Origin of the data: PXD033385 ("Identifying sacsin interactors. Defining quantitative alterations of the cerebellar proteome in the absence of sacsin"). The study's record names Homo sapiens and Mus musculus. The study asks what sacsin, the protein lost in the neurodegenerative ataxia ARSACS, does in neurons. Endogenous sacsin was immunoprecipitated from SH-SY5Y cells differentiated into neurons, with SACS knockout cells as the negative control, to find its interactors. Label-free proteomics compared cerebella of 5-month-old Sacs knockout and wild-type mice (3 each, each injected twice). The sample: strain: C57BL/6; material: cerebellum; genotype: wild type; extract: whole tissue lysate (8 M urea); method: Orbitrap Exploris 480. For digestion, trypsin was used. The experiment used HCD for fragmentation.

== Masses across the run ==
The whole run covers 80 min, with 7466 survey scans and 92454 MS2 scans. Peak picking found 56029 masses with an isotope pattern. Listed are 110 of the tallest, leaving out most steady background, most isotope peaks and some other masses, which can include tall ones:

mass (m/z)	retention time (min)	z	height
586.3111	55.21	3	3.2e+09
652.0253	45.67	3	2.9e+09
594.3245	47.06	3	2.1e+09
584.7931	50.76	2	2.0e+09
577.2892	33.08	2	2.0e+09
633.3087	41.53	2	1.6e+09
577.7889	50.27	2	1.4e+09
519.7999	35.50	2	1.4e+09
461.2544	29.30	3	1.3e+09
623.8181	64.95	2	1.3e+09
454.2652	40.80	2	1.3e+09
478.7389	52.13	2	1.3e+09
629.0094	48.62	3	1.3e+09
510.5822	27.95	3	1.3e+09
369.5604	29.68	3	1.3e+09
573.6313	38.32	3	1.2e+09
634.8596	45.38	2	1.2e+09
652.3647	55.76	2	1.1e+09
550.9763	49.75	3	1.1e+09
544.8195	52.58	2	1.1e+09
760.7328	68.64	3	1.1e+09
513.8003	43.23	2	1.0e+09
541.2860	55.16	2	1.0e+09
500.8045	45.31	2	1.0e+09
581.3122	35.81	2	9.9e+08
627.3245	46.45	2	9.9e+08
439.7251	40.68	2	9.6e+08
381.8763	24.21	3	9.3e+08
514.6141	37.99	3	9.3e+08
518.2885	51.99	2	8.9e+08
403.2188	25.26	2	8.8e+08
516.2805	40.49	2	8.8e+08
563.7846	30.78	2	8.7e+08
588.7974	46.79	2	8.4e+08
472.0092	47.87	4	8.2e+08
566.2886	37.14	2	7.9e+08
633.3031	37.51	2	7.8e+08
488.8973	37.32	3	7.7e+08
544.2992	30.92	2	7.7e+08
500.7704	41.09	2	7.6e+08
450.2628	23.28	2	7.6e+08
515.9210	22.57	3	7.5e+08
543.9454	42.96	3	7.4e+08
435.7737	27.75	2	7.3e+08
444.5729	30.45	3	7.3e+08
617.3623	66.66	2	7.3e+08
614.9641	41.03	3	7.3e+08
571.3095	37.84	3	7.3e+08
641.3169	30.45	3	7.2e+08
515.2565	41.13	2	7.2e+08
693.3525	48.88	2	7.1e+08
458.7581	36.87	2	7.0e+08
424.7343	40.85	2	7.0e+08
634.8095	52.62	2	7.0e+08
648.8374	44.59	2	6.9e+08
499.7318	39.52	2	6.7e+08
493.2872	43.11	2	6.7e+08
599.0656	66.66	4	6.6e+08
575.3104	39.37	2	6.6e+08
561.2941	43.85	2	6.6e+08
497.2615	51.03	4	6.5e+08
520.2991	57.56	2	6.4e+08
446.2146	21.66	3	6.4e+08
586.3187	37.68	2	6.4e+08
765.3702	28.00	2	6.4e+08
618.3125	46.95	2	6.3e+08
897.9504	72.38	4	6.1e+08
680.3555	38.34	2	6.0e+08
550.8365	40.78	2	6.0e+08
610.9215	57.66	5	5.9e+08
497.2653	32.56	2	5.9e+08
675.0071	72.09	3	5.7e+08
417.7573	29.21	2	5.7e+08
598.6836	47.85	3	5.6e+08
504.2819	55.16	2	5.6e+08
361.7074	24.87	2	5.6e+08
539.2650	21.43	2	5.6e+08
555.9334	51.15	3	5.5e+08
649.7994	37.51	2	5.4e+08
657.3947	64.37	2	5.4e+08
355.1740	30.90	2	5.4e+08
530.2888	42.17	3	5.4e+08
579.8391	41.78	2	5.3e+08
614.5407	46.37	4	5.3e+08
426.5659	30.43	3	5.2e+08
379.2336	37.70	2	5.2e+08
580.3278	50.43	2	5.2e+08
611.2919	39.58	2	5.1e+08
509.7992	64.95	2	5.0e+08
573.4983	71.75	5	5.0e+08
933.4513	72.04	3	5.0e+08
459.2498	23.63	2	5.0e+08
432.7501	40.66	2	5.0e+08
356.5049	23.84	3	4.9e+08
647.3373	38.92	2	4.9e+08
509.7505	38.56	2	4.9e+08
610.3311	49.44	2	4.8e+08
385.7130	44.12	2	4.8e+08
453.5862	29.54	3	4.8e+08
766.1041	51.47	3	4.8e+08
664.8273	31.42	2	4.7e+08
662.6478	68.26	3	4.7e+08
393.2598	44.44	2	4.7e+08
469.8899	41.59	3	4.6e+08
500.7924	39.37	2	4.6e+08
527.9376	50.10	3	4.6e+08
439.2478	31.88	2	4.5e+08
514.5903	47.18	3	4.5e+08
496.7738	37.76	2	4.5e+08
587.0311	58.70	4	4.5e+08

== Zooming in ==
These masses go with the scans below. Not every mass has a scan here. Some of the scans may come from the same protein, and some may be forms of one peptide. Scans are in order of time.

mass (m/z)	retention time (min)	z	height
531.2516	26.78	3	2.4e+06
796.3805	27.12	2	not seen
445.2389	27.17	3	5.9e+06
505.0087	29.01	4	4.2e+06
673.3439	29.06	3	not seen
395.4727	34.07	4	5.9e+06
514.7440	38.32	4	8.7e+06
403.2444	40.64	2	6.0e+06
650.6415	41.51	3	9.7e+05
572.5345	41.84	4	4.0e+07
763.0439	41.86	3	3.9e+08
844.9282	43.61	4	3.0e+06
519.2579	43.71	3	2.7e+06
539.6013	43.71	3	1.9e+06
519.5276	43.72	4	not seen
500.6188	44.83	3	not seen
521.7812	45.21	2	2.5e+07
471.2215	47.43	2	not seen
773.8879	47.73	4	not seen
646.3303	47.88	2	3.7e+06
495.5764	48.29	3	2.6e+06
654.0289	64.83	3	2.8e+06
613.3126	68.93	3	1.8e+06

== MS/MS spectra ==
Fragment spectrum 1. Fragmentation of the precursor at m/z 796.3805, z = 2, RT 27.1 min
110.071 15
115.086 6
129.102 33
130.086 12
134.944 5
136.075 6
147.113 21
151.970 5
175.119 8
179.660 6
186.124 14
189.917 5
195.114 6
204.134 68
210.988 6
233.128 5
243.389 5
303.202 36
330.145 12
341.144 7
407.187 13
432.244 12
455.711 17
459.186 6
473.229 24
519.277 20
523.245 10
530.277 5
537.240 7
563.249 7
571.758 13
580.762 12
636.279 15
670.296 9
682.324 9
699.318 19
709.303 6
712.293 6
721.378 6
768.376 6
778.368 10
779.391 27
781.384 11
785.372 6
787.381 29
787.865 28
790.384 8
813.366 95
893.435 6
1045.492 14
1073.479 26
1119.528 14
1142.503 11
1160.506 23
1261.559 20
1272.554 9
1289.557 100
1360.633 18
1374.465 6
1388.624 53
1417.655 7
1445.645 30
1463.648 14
Peak identities: 147.113 is y1 +K; 204.134 is y2 +G; 303.202 is y3 +V; 432.244 is y4 +E; 519.277 is y5 +S; 779.391 is y7 +PY; 893.435 is y8 +N; 1119.528 is y10 +PE; 473.229 is b4; 699.318 is b6 +PE; 813.366 is b7 +N; 407.187 is b7^2; 455.711 is b8^2 +P; 1073.479 is b9 +Y; 537.240 is b9^2; 1160.506 is b10 +S; 580.762 is b10^2; 1289.557 is b11 +E; 1388.624 is b12 +V; 1445.645 is b13 +G; 129.102 is y1-18; 130.086 is y1-17; 186.124 is y2-18; 1360.633 is y12-18; 1417.655 is y13-18; 1142.503 is b10-18; 571.758 is b10-18^2; 636.279 is b11-18^2; 785.372 is a7; 1045.492 is a9; 1261.559 is a11; 787.381 is parent-18^2; 787.865 is parent-17^2; 341.144 is int PEN; 136.075 is immonium Y
Matches:
1. RGQMPENPYSEVGK	99%
From: SH3 and multiple ankyrin repeat domains protein 2 (Shank2, Q80Z38)

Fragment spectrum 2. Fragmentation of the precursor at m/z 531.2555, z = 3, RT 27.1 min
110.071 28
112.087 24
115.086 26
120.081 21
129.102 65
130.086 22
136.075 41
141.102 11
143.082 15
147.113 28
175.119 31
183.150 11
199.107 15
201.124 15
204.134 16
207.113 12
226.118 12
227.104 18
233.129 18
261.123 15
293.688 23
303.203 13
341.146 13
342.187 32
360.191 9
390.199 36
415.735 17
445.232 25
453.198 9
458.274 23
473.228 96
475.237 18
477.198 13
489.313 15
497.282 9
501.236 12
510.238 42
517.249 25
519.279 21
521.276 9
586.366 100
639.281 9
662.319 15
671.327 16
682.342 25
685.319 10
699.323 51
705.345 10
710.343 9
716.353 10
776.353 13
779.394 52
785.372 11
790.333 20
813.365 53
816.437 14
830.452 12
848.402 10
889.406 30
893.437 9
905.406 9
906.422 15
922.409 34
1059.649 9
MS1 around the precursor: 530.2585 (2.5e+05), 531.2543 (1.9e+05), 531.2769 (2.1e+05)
Same neutral mass as scan 1, at another charge and at about the same time. The peaks in common include scan 1's b6, b7, y1, y2, y3, y5, y7 and y8.
Peak identities: 147.113 is y1 +K; 204.134 is y2 +G; 303.203 is y3 +V; 519.279 is y5 +SE; 682.342 is y6 +Y; 779.394 is y7 +P; 390.199 is y7^2; 893.437 is y8 +N; 342.187 is b3 +RGQ; 473.228 is b4 +M; 699.323 is b6 +PE; 813.365 is b7 +N; 129.102 is y1-18; 130.086 is y1-17; 445.232 is a4; 671.327 is a6; 785.372 is a7; 341.146 is int PEN; 477.198 is int PYSE; 112.087 is immonium R-17; 136.075 is immonium Y
Matches:
1. RGQMPENPYSEVGK	99%
From: SH3 and multiple ankyrin repeat domains protein 2 (Shank2, Q80Z38)

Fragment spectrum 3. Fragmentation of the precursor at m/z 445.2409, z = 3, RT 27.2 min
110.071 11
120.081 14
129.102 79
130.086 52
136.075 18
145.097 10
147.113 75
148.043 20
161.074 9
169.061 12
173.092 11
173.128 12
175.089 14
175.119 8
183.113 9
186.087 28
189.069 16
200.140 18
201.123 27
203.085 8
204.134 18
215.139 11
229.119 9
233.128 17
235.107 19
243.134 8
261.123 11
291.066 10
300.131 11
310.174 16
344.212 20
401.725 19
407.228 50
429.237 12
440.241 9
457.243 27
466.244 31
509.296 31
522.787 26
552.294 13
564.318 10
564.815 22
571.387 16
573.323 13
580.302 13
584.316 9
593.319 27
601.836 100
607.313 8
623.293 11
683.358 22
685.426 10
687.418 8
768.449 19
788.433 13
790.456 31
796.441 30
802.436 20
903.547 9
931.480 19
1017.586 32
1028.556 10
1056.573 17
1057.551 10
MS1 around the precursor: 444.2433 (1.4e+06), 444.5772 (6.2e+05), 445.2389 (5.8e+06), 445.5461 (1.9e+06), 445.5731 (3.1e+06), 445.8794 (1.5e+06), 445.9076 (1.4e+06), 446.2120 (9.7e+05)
Peak identities: 147.113 is y1 +K; 310.174 is y2 +Y; 407.228 is y3 +P; 790.456 is y6 +NRI; 903.547 is y7 +L; 1017.586 is y8 +N; 509.296 is y8^2; 573.323 is y9^2 +Q; 601.836 is y10^2 +G; 189.069 is b2 +MG; 129.102 is y1-18; 130.086 is y1-17; 564.815 is y9-17^2; 593.319 is y10-17^2; 161.074 is a2; 300.131 is int GQN; 136.075 is immonium Y
Matches:
1. MGQNLNRIPYK	99%
From: Scaffold protein ILK (Ilk, O55222)

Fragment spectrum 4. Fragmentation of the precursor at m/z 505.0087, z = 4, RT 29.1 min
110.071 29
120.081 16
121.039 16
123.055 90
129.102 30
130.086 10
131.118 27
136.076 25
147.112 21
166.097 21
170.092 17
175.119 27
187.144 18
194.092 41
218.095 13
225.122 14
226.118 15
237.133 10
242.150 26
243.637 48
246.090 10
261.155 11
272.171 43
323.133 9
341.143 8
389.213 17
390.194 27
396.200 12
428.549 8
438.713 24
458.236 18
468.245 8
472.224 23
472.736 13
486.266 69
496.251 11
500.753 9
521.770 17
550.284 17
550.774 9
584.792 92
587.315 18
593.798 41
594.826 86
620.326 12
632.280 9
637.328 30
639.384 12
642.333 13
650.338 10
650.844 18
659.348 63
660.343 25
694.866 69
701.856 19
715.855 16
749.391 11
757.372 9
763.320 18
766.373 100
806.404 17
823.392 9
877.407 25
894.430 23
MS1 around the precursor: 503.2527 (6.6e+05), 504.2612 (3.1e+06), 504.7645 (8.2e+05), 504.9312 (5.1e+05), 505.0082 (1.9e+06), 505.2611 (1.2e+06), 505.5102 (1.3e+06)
Peak identities: 147.112 is y1 +K; 261.155 is y2 +N; 389.213 is y4 +GA; 486.266 is y5 +P; 243.637 is y5^2; 587.315 is y6 +T; 620.326 is b5; 806.404 is b6 +W; 521.770 is b8^2 +HV; 550.284 is b9^2 +G; 593.798 is b10^2 +S; 396.200 is b10^3; 428.549 is b11^3 +P; 715.855 is b12^2 +F; 766.373 is b13^2 +T; 129.102 is y1-18; 130.086 is y1-17; 584.792 is b10-18^2; 757.372 is b13-18^2; 500.753 is parent-17^4; 226.118 is int PGA; 110.071 is immonium H; 120.081 is immonium F
Matches:
1. RTQPHWHVGSPFTPGANK	99%
From: SH3 and multiple ankyrin repeat domains protein 2 (Shank2, Q80Z38)

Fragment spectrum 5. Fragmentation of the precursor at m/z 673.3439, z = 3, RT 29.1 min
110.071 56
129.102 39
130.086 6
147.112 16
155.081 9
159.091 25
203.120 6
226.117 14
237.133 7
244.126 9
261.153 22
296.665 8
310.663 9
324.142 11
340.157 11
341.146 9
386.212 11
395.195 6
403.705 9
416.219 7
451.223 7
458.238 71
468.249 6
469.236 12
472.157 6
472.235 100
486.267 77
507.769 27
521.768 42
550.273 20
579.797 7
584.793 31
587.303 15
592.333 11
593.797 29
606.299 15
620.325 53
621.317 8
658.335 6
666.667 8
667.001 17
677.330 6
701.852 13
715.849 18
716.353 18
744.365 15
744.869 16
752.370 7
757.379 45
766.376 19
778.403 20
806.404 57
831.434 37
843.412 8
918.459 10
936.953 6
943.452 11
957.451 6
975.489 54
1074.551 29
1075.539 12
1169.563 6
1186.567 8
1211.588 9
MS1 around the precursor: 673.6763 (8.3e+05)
Peak identities: 147.112 is y1 +K; 261.153 is y2 +N; 486.267 is y5 +PGA; 587.303 is y6 +T; 831.434 is y8 +PF; 416.219 is y8^2; 918.459 is y9 +S; 975.489 is y10 +G; 1074.551 is y11 +V; 1211.588 is y12 +H; 606.299 is y12^2; 386.212 is b3 +RTQ; 620.325 is b5 +PH; 310.663 is b5^2; 806.404 is b6 +W; 403.705 is b6^2; 943.452 is b7 +H; 472.235 is b7^2; 521.768 is b8^2 +V; 550.273 is b9^2 +G; 1186.567 is b10 +S; 593.797 is b10^2; 715.849 is b12^2 +PF; 766.376 is b13^2 +T; 843.412 is b15^2 +PG; 129.102 is y1-18; 130.086 is y1-17; 244.126 is y2-17; 469.236 is y5-17; 451.223 is y9-17^2; 395.195 is b6-17^2; 1169.563 is b10-17; 584.793 is b10-18^2; 757.379 is b13-18^2; 778.403 is a6; 667.001 is parent-18^3; 155.081 is int PG; 226.117 is int QP; 237.133 is int HV; 324.142 is int HW; 340.157 is int PGAN; 110.071 is immonium H; 159.091 is immonium W; 716.353 is b12^2 iso1
Matches:
1. RTQPHWHVGSPFTPGANK as its M+1 isotope	99%
From: SH3 and multiple ankyrin repeat domains protein 2 (Shank2, Q80Z38)

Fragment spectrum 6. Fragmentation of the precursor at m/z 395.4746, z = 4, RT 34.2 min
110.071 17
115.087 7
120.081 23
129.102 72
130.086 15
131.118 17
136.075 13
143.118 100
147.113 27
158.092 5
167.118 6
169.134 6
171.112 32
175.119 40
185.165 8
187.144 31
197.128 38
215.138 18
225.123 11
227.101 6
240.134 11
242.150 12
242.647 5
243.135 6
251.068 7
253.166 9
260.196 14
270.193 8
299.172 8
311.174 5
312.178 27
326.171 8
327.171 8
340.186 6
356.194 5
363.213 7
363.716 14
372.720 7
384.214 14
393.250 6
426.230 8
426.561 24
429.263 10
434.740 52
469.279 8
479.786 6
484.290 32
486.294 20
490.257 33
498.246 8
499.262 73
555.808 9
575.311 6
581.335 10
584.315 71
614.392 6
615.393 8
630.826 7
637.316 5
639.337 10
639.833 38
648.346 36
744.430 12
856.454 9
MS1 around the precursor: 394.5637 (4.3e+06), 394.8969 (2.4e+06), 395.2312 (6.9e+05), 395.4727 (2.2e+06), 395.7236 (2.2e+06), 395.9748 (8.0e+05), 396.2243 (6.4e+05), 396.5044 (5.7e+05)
Peak identities: 175.119 is y1 +R; 312.178 is y2 +H; 498.246 is y4 +GE; 384.214 is y6^2 +LR; 434.740 is y7^2 +T; 499.262 is y8^2 +E; 555.808 is y9^2 +L; 584.315 is y10^2 +G; 648.346 is y11^2 +Q; 171.112 is b2 +AV; 469.279 is b5 +IQG; 158.092 is y1-17; 637.316 is y5-17; 426.230 is y7-17^2; 490.257 is y8-18^2; 575.311 is y10-18^2; 639.337 is y11-18^2; 639.833 is y11-17^2; 143.118 is a2; 187.144 is int TL-28; 197.128 is int TL-18; 215.138 is int TL; 225.123 is int LE-18; 242.150 is int IQ; 243.135 is int LE; 270.193 is int LR; 299.172 is int IQG; 110.071 is immonium H
Matches:
1. AVIQGLETLRGEHR	99%
From: Kinesin light chain 2 (Klc2, O88448)

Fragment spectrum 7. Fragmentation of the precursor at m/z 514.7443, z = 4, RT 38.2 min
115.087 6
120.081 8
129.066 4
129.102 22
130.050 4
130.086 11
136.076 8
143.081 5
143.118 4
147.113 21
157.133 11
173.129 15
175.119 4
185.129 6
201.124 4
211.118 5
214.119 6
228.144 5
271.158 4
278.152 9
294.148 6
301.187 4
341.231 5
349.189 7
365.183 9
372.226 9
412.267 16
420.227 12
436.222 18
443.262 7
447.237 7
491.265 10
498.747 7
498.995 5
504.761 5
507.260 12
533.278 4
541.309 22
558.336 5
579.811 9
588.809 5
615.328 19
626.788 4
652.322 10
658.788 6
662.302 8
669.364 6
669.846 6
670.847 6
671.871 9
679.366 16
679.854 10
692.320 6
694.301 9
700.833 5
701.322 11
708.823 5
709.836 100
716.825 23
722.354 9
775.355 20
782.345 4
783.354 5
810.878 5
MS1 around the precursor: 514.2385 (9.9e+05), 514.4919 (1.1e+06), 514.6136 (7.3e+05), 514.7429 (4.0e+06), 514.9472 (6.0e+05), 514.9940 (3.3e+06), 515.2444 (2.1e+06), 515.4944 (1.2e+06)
Peak identities: 147.113 is y1 +K; 278.152 is y2 +M; 349.189 is y3 +A; 436.222 is y4 +S; 507.260 is y5 +A; 658.788 is y11^2; 694.301 is y12^2 +A; 662.302 is y17^3; 228.144 is b2 +AR; 341.231 is b3 +L; 412.267 is b4 +A; 541.309 is b5 +E; 271.158 is b5^2; 669.364 is b6 +Q; 652.322 is b11^2; 709.836 is b12^2 +D; 775.355 is b13^2 +M; 810.878 is b14^2 +A; 129.102 is y1-18; 130.086 is y1-17; 211.118 is b2-17; 504.761 is b9-17^2; 700.833 is b12-18^2; 701.322 is b12-17^2; 157.133 is int LA-28; 185.129 is int LA; 136.076 is immonium Y
Matches:
1. ARLAEQAERYDDMASAMK	70%
2. ARLAEQAERYDDMAAAM(ox)K	20%
The fragments do not clearly separate these candidates.
From: 14-3-3 protein eta (Ywhah, P68510), if the peptide is right

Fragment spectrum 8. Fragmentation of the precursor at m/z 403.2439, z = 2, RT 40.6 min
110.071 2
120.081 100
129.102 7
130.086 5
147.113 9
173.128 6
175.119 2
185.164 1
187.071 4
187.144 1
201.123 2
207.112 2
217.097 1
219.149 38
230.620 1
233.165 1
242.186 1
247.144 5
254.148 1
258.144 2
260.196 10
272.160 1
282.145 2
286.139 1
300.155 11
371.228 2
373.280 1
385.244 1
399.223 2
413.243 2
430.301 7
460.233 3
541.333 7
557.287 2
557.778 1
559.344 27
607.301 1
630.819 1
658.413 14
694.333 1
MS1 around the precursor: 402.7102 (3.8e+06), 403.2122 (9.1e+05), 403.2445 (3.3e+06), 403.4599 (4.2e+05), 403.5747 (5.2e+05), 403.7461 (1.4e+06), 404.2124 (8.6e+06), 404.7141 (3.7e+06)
Peak identities: 147.113 is y1 +K; 260.196 is y2 +L; 373.280 is y3 +L; 430.301 is y4 +G; 559.344 is y5 +E; 658.413 is y6 +V; 247.144 is b2 +FV; 129.102 is y1-18; 130.086 is y1-17; 242.186 is y2-18; 541.333 is y5-18; 219.149 is a2; 187.071 is int EG; 282.145 is int EGL-18; 286.139 is int VEG; 300.155 is int EGL; 399.223 is int VEGL; 120.081 is immonium F
Matches:
1. FVEGLLK	99%
From: DENN domain-containing protein 5A (Dennd5a, Q6PAL8) (or a close relative)

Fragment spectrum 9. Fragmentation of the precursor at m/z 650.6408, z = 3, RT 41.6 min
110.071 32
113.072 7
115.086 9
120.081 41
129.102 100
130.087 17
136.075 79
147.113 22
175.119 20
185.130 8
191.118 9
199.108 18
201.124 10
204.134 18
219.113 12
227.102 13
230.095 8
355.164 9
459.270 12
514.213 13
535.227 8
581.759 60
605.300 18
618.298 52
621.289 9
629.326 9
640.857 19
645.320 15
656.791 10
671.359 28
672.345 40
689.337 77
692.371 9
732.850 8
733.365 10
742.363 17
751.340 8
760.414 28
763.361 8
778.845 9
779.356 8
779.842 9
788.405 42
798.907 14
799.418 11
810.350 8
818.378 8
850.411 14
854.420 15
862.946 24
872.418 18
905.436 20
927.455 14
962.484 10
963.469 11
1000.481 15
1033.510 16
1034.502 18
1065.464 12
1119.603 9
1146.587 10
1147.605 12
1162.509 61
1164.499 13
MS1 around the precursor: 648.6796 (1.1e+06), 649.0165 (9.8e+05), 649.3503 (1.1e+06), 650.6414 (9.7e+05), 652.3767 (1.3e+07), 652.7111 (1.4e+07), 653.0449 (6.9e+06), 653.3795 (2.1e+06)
Peak identities: 147.113 is y1 +K; 204.134 is y2 +G; 605.300 is y6; 742.363 is y7 +H; 1065.464 is y9 +C(cam)Y; 1162.509 is y10 +P; 581.759 is y10^2; 618.298 is b6; 689.337 is b7 +A; 788.405 is b8 +V; 129.102 is y1-18; 130.087 is y1-17; 760.414 is a8; 191.118 is int AF-28; 219.113 is int AF; 110.071 is immonium H; 120.081 is immonium F; 136.075 is immonium Y
Matches:
1. RAGAFDAVPC(cam)YHWSAGGK	99%
From: Monofunctional C1-tetrahydrofolate synthase, mitochondrial (Mthfd1l, Q3V3R1)

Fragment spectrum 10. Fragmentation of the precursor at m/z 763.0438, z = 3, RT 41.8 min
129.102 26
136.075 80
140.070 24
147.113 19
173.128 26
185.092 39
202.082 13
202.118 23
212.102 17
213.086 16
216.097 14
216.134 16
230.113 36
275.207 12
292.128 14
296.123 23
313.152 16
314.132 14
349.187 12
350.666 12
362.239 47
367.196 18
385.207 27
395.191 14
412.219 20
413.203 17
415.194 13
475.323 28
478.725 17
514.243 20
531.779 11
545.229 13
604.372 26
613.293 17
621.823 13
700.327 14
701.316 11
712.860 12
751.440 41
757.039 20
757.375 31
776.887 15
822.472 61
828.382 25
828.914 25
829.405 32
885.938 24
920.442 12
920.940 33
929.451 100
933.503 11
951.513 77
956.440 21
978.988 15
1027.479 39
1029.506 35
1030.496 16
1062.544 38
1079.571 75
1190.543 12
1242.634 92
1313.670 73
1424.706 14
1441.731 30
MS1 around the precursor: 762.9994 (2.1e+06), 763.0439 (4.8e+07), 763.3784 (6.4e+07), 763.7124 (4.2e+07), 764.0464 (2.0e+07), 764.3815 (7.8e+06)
Peak identities: 147.113 is y1 +K; 275.207 is y2 +K; 362.239 is y3 +S; 475.323 is y4 +I; 604.372 is y5 +E; 751.440 is y6 +F; 822.472 is y7 +A; 951.513 is y8 +E; 1079.571 is y9 +Q; 1242.634 is y10 +Y; 621.823 is y10^2; 1313.670 is y11 +A; 1441.731 is y12 +Q; 828.914 is y14^2 +SQ; 885.938 is y15^2 +N; 929.451 is y16^2 +S; 978.988 is y17^2 +V; 1029.506 is y18^2 +T; 230.113 is b2 +QT; 129.102 is y1-18; 933.503 is y8-18; 1062.544 is y9-17; 531.779 is y9-17^2; 1424.706 is y12-17; 712.860 is y12-17^2; 776.887 is y13-17^2; 920.442 is y16-18^2; 920.940 is y16-17^2; 212.102 is b2-18; 213.086 is b2-17; 313.152 is b3-18; 314.132 is b3-17; 412.219 is b4-18; 413.203 is b4-17; 613.293 is b6-18; 700.327 is b7-18; 701.316 is b7-17; 828.382 is b8-18; 956.440 is b9-18; 1027.479 is b10-18; 1190.543 is b11-18; 202.118 is a2; 757.039 is parent-18^3; 757.375 is parent-17^3; 202.082 is int SN; 216.097 is int SQ; 216.134 is int SK; 292.128 is int YQ; 415.194 is int SQQA; 136.075 is immonium Y
Matches:
1. QTTVSNSQQAYQEAFEISKK	99%
From: 14-3-3 protein beta/alpha (Ywhab, Q9CQV8)

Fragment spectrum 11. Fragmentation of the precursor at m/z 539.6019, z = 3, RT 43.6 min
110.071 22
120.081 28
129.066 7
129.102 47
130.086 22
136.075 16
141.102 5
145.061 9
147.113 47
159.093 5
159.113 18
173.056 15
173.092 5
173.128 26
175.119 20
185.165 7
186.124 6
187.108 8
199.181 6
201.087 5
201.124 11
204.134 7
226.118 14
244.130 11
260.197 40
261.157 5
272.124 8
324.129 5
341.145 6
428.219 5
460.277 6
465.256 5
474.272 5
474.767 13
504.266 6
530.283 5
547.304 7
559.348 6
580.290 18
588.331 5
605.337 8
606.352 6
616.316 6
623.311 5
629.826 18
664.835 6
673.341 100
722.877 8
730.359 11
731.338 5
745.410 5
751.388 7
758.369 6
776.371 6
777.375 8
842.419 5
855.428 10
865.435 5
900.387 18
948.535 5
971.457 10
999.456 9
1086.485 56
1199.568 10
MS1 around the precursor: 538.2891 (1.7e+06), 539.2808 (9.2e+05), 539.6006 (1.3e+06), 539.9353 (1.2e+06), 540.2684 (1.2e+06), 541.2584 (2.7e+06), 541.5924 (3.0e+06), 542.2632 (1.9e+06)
Peak identities: 147.113 is y1 +K; 260.197 is y2 +L; 504.266 is y4 +ED; 730.359 is y6 +PE; 580.290 is y9^2 +SRW; 629.826 is y10^2 +V; 673.341 is y11^2 +S; 722.877 is y12^2 +V; 751.388 is y13^2 +G; 173.056 is b2 +DG; 272.124 is b3 +V; 129.102 is y1-18; 130.086 is y1-17; 341.145 is b4-18; 145.061 is a2; 244.130 is a3; 159.093 is immonium W
Matches:
1. DGVSVSRWPEEDLK	99%
From: Mevalonate kinase (Mvk, Q9R008)

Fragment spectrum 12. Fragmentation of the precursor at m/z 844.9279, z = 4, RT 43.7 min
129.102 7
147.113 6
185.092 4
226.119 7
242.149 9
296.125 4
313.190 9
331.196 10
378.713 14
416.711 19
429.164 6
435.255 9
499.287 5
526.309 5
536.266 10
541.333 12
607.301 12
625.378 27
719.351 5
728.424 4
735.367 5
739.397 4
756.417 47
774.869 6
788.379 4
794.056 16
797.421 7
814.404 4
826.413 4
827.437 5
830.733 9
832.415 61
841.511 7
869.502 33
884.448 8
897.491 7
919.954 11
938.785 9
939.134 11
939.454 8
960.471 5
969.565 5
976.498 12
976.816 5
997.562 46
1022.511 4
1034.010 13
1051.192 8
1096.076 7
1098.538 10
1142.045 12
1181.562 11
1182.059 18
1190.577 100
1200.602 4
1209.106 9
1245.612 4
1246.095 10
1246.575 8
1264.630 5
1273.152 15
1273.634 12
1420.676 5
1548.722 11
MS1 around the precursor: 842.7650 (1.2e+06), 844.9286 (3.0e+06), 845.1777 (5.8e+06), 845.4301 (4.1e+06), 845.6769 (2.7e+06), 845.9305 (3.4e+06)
Peak identities: 147.113 is y1 +K; 536.266 is y6; 607.301 is y7 +A; 735.367 is y8 +Q; 832.415 is y9 +P; 416.711 is y9^2; 960.471 is y10 +Q; 919.954 is y18^2; 976.498 is y19^2 +I; 1034.010 is y20^2 +D; 1098.538 is y21^2 +E; 1142.045 is y22^2 +S; 1190.577 is y23^2 +P; 794.056 is y23^3; 526.309 is b4; 625.378 is b5 +V; 313.190 is b5^2; 756.417 is b6 +M; 378.713 is b6^2; 869.502 is b7 +I; 435.255 is b7^2; 997.562 is b8 +Q; 499.287 is b8^2; 897.491 is b15^2; 1096.076 is b19^2; 1209.106 is b21^2 +PE; 1273.152 is b22^2 +Q; 129.102 is y1-18; 814.404 is y9-18; 1181.562 is y23-18^2; 1182.059 is y23-17^2; 1245.612 is y24-18^2; 1246.095 is y24-17^2; 739.397 is b6-17; 1200.602 is b21-17^2; 1264.630 is b22-17^2; 728.424 is a6; 841.511 is a7; 969.565 is a8; 185.092 is int PS; 226.119 is int QP; 242.149 is int LQ; 429.164 is int PSED
Matches:
1. QRLQVMIQPSEDIVRPENGPEQPQAGSSASK	99%
From: Sodium- and chloride-dependent GABA transporter 1 (Slc6a1, P31648)

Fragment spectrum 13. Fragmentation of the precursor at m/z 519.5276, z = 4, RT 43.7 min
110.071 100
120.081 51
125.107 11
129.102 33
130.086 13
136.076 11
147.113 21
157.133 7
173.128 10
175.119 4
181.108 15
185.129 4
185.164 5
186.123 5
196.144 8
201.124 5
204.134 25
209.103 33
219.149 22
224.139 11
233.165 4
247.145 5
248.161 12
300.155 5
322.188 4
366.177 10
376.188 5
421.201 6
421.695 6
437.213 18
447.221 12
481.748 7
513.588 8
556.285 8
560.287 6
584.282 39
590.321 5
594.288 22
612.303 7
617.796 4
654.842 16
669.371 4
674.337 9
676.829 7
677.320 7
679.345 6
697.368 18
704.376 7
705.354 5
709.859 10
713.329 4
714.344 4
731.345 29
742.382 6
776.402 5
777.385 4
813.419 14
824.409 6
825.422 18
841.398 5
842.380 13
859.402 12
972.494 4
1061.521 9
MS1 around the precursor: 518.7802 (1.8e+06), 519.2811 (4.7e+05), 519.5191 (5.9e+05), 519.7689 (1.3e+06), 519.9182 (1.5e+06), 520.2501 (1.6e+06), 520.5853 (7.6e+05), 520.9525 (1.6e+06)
Peak identities: 147.113 is y1 +K; 204.134 is y2 +G; 447.221 is y4 +NE; 594.288 is y5 +F; 731.345 is y6 +H; 366.177 is y6^2; 859.402 is y7 +Q; 972.494 is y8 +I; 560.287 is y9^2 +F; 617.796 is y10^2 +D; 674.337 is y11^2 +L; 709.859 is y12^2 +A; 129.102 is y1-18; 130.086 is y1-17; 186.123 is y2-18; 713.329 is y6-18; 841.398 is y7-18; 842.380 is y7-17; 421.201 is y7-18^2; 421.695 is y7-17^2; 157.133 is int AL-28; 181.108 is int HA-28; 185.129 is int AL; 209.103 is int HA; 300.155 is int ALD; 322.188 is int HAL; 376.188 is int LDF; 437.213 is int HALD; 110.071 is immonium H; 120.081 is immonium F
Matches:
1. KM(ox)IKHALDFIQHFNEGK as its M+3 isotope	75%
2. KMIKH(ox)ALDFIQHFNEGK as its M+3 isotope	20%
Positional isomers that this scan does not fully resolve.
From: Aspartoacylase (Aspa, Q8R3P0)

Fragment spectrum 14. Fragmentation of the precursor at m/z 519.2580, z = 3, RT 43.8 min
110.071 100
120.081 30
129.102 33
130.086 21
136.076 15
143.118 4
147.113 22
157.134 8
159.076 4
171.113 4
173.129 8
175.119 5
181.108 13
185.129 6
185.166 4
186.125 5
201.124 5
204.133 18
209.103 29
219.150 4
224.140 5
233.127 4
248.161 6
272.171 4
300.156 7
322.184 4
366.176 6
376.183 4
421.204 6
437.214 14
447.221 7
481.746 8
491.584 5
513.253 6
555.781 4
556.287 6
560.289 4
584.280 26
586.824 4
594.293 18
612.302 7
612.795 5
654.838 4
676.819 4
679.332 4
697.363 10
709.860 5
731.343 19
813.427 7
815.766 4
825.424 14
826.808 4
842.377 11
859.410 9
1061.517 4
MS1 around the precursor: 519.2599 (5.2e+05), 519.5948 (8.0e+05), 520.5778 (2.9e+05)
Peak identities: 147.113 is y1 +K; 204.133 is y2 +G; 447.221 is y4 +NE; 594.293 is y5 +F; 731.343 is y6 +H; 366.176 is y6^2; 859.410 is y7 +Q; 560.289 is y9^2 +FI; 709.860 is y12^2 +ALD; 209.103 is b2 +HA; 322.184 is b3 +L; 437.214 is b4 +D; 584.280 is b5 +F; 697.363 is b6 +I; 825.424 is b7 +Q; 481.746 is b8^2 +H; 612.302 is b10^2 +FN; 676.819 is b11^2 +E; 129.102 is y1-18; 130.086 is y1-17; 186.125 is y2-18; 842.377 is y7-17; 421.204 is y7-18^2; 181.108 is a2; 556.287 is a5; 513.253 is parent-18^3; 157.134 is int AL-28; 185.129 is int AL; 300.156 is int ALD; 376.183 is int LDF; 110.071 is immonium H; 120.081 is immonium F
Matches:
1. HALDFIQHFNEGK	99%
From: Aspartoacylase (Aspa, Q8R3P0)

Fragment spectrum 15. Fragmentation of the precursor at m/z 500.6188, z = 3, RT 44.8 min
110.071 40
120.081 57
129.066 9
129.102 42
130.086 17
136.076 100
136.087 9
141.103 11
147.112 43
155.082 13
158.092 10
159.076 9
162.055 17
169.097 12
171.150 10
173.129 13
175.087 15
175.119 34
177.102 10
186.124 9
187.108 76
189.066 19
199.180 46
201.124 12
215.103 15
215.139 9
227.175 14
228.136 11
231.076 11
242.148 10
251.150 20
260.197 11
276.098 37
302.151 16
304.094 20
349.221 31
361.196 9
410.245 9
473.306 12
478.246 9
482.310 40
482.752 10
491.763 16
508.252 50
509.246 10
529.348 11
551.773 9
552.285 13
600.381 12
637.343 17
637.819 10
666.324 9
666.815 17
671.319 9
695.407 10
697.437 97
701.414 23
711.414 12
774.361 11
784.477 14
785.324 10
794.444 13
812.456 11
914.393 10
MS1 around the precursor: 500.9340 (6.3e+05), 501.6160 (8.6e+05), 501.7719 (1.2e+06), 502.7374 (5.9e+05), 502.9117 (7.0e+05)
Peak identities: no ion series assigned
Matches: unassigned

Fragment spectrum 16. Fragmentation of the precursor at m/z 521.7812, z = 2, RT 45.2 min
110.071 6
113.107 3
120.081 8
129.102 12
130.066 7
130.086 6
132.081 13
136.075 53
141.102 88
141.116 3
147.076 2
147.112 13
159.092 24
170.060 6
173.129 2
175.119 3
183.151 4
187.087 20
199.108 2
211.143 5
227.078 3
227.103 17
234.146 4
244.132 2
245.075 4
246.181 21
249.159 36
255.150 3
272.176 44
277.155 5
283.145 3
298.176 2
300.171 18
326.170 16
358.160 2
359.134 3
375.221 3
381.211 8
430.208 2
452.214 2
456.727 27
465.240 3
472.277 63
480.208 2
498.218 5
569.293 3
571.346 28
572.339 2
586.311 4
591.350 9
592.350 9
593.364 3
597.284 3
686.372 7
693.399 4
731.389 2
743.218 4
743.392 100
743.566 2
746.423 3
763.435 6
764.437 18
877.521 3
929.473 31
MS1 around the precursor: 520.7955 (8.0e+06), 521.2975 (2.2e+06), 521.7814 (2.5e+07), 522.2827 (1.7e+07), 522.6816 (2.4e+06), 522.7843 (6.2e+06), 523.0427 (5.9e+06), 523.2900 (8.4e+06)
Peak identities: 147.112 is y1 +K; 246.181 is y2 +V; 375.221 is y3 +E; 472.277 is y4 +P; 571.346 is y5 +V; 686.372 is y6 +D; 743.392 is y7 +G; 929.473 is y8 +W; 465.240 is y8^2; 300.171 is b2 +LW; 129.102 is y1-18; 130.086 is y1-17; 456.727 is y8-17^2; 272.176 is a2; 199.108 is int PE-28; 227.103 is int PE; 326.170 is int VPE; 359.134 is int WGD; 159.092 is immonium W
Matches:
1. LWGDVPEVK	99%
From: SH3 and multiple ankyrin repeat domains protein 2 (Shank2, Q80Z38)

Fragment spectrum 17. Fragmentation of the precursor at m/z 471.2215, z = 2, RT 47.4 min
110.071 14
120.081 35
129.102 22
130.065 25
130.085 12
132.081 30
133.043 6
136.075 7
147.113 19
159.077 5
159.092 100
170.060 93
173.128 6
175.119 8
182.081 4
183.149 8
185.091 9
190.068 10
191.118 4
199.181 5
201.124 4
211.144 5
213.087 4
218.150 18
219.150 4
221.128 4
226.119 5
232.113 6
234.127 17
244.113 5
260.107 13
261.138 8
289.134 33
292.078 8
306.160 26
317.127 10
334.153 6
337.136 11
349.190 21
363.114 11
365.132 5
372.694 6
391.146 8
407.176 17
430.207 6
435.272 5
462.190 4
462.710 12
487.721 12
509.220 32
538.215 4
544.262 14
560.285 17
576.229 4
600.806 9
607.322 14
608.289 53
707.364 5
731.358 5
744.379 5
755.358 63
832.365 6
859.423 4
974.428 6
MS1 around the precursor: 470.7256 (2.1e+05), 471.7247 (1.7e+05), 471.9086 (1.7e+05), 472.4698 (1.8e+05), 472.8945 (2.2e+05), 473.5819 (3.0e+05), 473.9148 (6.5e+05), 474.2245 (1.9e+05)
Peak identities: 147.113 is y1 +K; 218.150 is y2 +A; 349.190 is y3 +M; 509.220 is y4 +C(cam); 608.289 is y5 +V; 755.358 is y6 +F; 334.153 is b2 +WF; 129.102 is y1-18; 130.085 is y1-17; 201.124 is y2-17; 306.160 is a2; 462.710 is parent-17^2; 232.113 is int VC(cam)-28; 260.107 is int VC(cam); 292.078 is int C(cam)M; 363.114 is int C(cam)MA; 391.146 is int VC(cam)M; 407.176 is int FVC(cam); 538.215 is int FVC(cam)M; 120.081 is immonium F; 133.043 is immonium C(cam); 159.092 is immonium W
Matches:
1. WFVC(cam)MAK	99%
From: Phosphatidylinositol 3,4,5-trisphosphate-dependent Rac exchanger 1 protein (Prex1, Q69ZK0) (or a close relative)
Probable second peptide in the scan: DPLLDDHGDFIR [z=3] - 175.119 is y1; 213.087 is b2; 435.272 is y3; 607.322 is y5; 744.379 is y6; 974.428 is y8

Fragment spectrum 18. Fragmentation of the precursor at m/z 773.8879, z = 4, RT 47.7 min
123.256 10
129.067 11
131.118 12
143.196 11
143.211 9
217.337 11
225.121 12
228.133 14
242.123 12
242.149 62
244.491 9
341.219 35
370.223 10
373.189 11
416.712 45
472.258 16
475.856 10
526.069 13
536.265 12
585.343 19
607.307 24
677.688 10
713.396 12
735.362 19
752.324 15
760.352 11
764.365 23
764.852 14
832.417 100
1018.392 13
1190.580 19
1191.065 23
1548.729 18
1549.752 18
Against scan 12, this peptide measures about 284.16 Da lighter. Recurring here: scan 12's y6, y7, y8, y9, y9^2 and y23^2. Shifted by that mass: that scan's b4 to 242.149 (b2 here), b5 to 341.219 (b3 here), b6 to 472.258 (b4 here), b7 to 585.343 (b5 here), b8 to 713.396 (b6 here).
Peak identities: 536.265 is y6; 607.307 is y7 +A; 735.362 is y8 +Q; 832.417 is y9 +P; 416.712 is y9^2; 1190.580 is y23^2; 242.149 is b2 +LQ; 341.219 is b3 +V; 472.258 is b4 +M; 585.343 is b5 +I; 713.396 is b6 +Q; 225.121 is b2-17; 129.067 is int AG; 228.133 is int QV; 373.189 is int MIQ
Matches:
1. LQVMIQPSEDIVRPENGPEQPQAGSSASK	90%
From: Sodium- and chloride-dependent GABA transporter 1 (Slc6a1, P31648)

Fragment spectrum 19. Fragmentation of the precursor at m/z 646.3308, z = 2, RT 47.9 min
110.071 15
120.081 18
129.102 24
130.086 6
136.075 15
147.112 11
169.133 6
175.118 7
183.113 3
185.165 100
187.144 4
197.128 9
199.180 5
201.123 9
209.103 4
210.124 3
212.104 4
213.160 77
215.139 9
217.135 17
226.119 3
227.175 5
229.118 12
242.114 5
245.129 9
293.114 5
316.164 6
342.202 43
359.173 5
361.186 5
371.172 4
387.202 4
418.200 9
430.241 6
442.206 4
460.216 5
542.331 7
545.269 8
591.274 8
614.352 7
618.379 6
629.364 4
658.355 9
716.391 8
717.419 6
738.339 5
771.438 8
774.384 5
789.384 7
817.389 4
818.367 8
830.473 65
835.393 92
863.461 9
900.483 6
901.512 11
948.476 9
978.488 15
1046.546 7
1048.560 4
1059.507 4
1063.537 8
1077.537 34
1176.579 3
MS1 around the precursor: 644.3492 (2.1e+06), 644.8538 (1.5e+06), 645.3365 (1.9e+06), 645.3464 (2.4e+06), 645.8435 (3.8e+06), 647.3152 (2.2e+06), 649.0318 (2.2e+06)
Peak identities: 175.118 is y1 +R; 430.241 is y4 +TPG; 545.269 is y5 +D; 658.355 is y6 +L; 771.438 is y7 +L; 900.483 is y8 +E; 1063.537 is y9 +Y; 229.118 is b2 +EV; 201.123 is a2; 136.075 is immonium Y
Matches:
1. EVYELLDTPGR	90%
From: Bifunctional phosphoribosylaminoimidazole carboxylase/phosphoribosylaminoimidazole succinocarboxamide synthetase (Paics, Q9DCL9)
Probable second peptide in the scan: VIVDFSSPNIAK [z=2] - 147.112 is y1; 213.160 is b2; 542.331 is y5; 629.364 is y6; 716.391 is y7; 863.461 is y8; 978.488 is y9

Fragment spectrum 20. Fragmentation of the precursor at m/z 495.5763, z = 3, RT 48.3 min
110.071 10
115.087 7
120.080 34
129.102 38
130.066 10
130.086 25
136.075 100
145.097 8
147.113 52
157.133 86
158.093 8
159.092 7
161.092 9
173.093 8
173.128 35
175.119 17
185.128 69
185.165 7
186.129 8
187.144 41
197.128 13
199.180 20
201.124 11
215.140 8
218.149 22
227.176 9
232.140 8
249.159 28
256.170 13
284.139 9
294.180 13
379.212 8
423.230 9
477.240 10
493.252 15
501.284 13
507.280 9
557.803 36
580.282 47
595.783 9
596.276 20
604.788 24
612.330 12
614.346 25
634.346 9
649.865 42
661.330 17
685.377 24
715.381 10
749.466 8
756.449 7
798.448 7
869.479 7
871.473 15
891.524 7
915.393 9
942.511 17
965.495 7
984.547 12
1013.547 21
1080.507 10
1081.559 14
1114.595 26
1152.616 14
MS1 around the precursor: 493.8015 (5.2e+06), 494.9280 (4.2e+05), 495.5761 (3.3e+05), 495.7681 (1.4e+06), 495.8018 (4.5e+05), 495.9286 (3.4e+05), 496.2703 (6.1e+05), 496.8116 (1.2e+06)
Peak identities: 147.113 is y1 +K; 294.180 is y2 +F; 423.230 is y3 +E; 965.495 is y7; 1080.507 is y8 +D; 604.788 is y9^2 +Q; 661.330 is y10^2 +L; 596.276 is b9^2; 129.102 is y1-18; 130.086 is y1-17; 595.783 is y9-18^2; 249.159 is a2; 120.080 is immonium F; 136.075 is immonium Y; 159.092 is immonium W
Matches:
1. YLQDWAREEFK	99%
From: LYR motif-containing protein 2 (Lyrm2, Q8R033)
Probable second peptide in the scan: LAALTAADRVPWAK [z=3] - 185.128 is b2; 218.149 is y2; 501.284 is y4; 756.449 is y6; 871.473 is y7; 942.511 is y8; 1013.547 is y9; 1114.595 is y10

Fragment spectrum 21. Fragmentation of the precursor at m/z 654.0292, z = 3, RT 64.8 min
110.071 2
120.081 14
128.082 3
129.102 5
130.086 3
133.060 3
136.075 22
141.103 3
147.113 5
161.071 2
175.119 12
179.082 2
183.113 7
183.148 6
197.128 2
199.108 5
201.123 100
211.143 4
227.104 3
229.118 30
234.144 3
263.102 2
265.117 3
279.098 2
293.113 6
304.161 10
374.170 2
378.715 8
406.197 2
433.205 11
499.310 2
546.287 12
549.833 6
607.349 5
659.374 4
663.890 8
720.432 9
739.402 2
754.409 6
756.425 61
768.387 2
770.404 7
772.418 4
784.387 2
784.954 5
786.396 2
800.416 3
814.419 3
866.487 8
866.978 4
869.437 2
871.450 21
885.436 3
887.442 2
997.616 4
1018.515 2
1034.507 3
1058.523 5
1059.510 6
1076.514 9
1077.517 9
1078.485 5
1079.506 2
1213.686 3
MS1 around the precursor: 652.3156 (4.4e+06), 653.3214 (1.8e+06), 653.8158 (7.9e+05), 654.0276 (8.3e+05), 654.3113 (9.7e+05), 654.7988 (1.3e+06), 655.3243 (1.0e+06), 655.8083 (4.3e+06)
Peak identities: 147.113 is y1 +K; 234.144 is y2 +S; 997.616 is y9; 499.310 is y9^2; 549.833 is y10^2 +T; 1213.686 is y11 +D; 607.349 is y11^2; 663.890 is y12^2 +L; 720.432 is y13^2 +L; 784.954 is y14^2 +E; 866.487 is y15^2 +Y; 229.118 is b2 +EV; 129.102 is y1-18; 130.086 is y1-17; 374.170 is b3-18; 201.123 is a2; 199.108 is int TP; 265.117 is int YE-28; 293.113 is int YE; 406.197 is int YEL; 136.075 is immonium Y
Matches:
1. EVYELLDTPGRVLLQSK	99%
From: Bifunctional phosphoribosylaminoimidazole carboxylase/phosphoribosylaminoimidazole succinocarboxamide synthetase (Paics, Q9DCL9)

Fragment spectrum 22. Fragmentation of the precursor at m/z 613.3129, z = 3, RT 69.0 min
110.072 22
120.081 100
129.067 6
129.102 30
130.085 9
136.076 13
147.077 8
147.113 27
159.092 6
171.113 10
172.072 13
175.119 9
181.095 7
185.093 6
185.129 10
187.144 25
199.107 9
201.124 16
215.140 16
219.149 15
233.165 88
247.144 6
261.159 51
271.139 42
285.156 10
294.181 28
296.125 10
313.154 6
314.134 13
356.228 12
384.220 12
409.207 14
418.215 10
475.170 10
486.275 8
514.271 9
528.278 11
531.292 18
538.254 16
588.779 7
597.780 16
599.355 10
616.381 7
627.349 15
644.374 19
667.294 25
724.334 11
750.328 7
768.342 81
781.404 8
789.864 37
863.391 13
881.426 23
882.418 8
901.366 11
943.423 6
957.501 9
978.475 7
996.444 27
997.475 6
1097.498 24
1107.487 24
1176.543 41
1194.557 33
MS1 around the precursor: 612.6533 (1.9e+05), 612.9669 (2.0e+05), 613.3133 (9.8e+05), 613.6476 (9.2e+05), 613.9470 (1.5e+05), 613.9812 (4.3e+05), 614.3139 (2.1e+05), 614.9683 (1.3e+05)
Peak identities: 147.113 is y1 +K; 294.181 is y2 +F; 409.207 is y3 +D; 538.254 is y4 +E; 667.294 is y5 +E; 768.342 is y6 +T; 881.426 is y7 +I; 996.444 is y8 +D; 1097.498 is y9 +T; 1194.557 is y10 +P; 597.780 is y10^2; 261.159 is b2 +LF; 531.292 is b5 +VGN; 644.374 is b6 +L; 957.501 is b9 +PTD; 129.102 is y1-18; 130.085 is y1-17; 750.328 is y6-18; 1176.543 is y10-18; 588.779 is y10-18^2; 514.271 is b5-17; 627.349 is b6-17; 233.165 is a2; 616.381 is a6; 171.113 is int PT-28; 172.072 is int GN; 181.095 is int PT-18; 187.144 is int IT-28; 199.107 is int PT; 215.140 is int IT; 219.149 is int FV-28; 247.144 is int FV; 271.139 is int VGN; 285.156 is int GNL; 296.125 is int PTD-18; 314.134 is int PTD; 475.170 is int TEED; 120.081 is immonium F
Matches:
1. LFVGNLPTDITEEDFK	99%
From: Paraspeckle component 1 (Pspc1, Q8R326)

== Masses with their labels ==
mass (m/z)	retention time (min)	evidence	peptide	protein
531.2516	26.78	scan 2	RGQMPENPYSEVGK	Shank2
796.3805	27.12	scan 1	RGQMPENPYSEVGK	Shank2
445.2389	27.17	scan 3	MGQNLNRIPYK	Ilk
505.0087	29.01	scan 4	RTQPHWHVGSPFTPGANK	Shank2
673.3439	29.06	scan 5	RTQPHWHVGSPFTPGANK as its M+1 isotope	Shank2
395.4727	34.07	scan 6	AVIQGLETLRGEHR	Klc2
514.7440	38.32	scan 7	ARLAEQAERYDDMASAMK (uncertain)	Ywhah, if the peptide is right
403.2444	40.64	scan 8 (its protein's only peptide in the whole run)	FVEGLLK	Dennd5a (or a close relative) (rests on one peptide)
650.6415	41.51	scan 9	RAGAFDAVPC(cam)YHWSAGGK	Mthfd1l
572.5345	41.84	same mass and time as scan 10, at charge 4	QTTVSNSQQAYQEAFEISKK	Ywhab
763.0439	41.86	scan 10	QTTVSNSQQAYQEAFEISKK	Ywhab
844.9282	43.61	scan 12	QRLQVMIQPSEDIVRPENGPEQPQAGSSASK	Slc6a1
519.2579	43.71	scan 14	HALDFIQHFNEGK	Aspa
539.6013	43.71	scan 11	DGVSVSRWPEEDLK	Mvk
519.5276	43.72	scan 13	KM(ox)IKHALDFIQHFNEGK as its M+3 isotope (site uncertain)	Aspa
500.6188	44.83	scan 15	unknown	-
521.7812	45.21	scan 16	LWGDVPEVK	Shank2
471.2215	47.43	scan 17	WFVC(cam)MAK	Prex1 (or a close relative)
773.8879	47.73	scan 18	LQVMIQPSEDIVRPENGPEQPQAGSSASK	Slc6a1
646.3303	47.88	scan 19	EVYELLDTPGR	Paics
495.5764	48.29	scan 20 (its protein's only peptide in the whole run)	YLQDWAREEFK	Lyrm2 (rests on one peptide)
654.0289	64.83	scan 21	EVYELLDTPGRVLLQSK	Paics
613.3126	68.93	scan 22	LFVGNLPTDITEEDFK	Pspc1

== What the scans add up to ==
- Scans 1, 2, 4, 5 and 16: 3 peptides of SH3 and multiple ankyrin repeat domains protein 2 (Shank2, Q80Z38). These scans cover residues 111-128, 607-620 and 1229-1237 of its 1476 residues.
- Scans 12 and 18: 2 peptides of Sodium- and chloride-dependent GABA transporter 1 (Slc6a1, P31648). These scans cover residues 565-595 of its 599 residues.
- Scans 13 and 14: 2 peptides of Aspartoacylase (Aspa, Q8R3P0). These scans cover residues 196-212 of its 312 residues.
- Scans 19 and 21: 2 peptides of Bifunctional phosphoribosylaminoimidazole carboxylase/phosphoribosylaminoimidazole succinocarboxamide synthetase (Paics, Q9DCL9). These scans cover residues 20-36 of its 425 residues.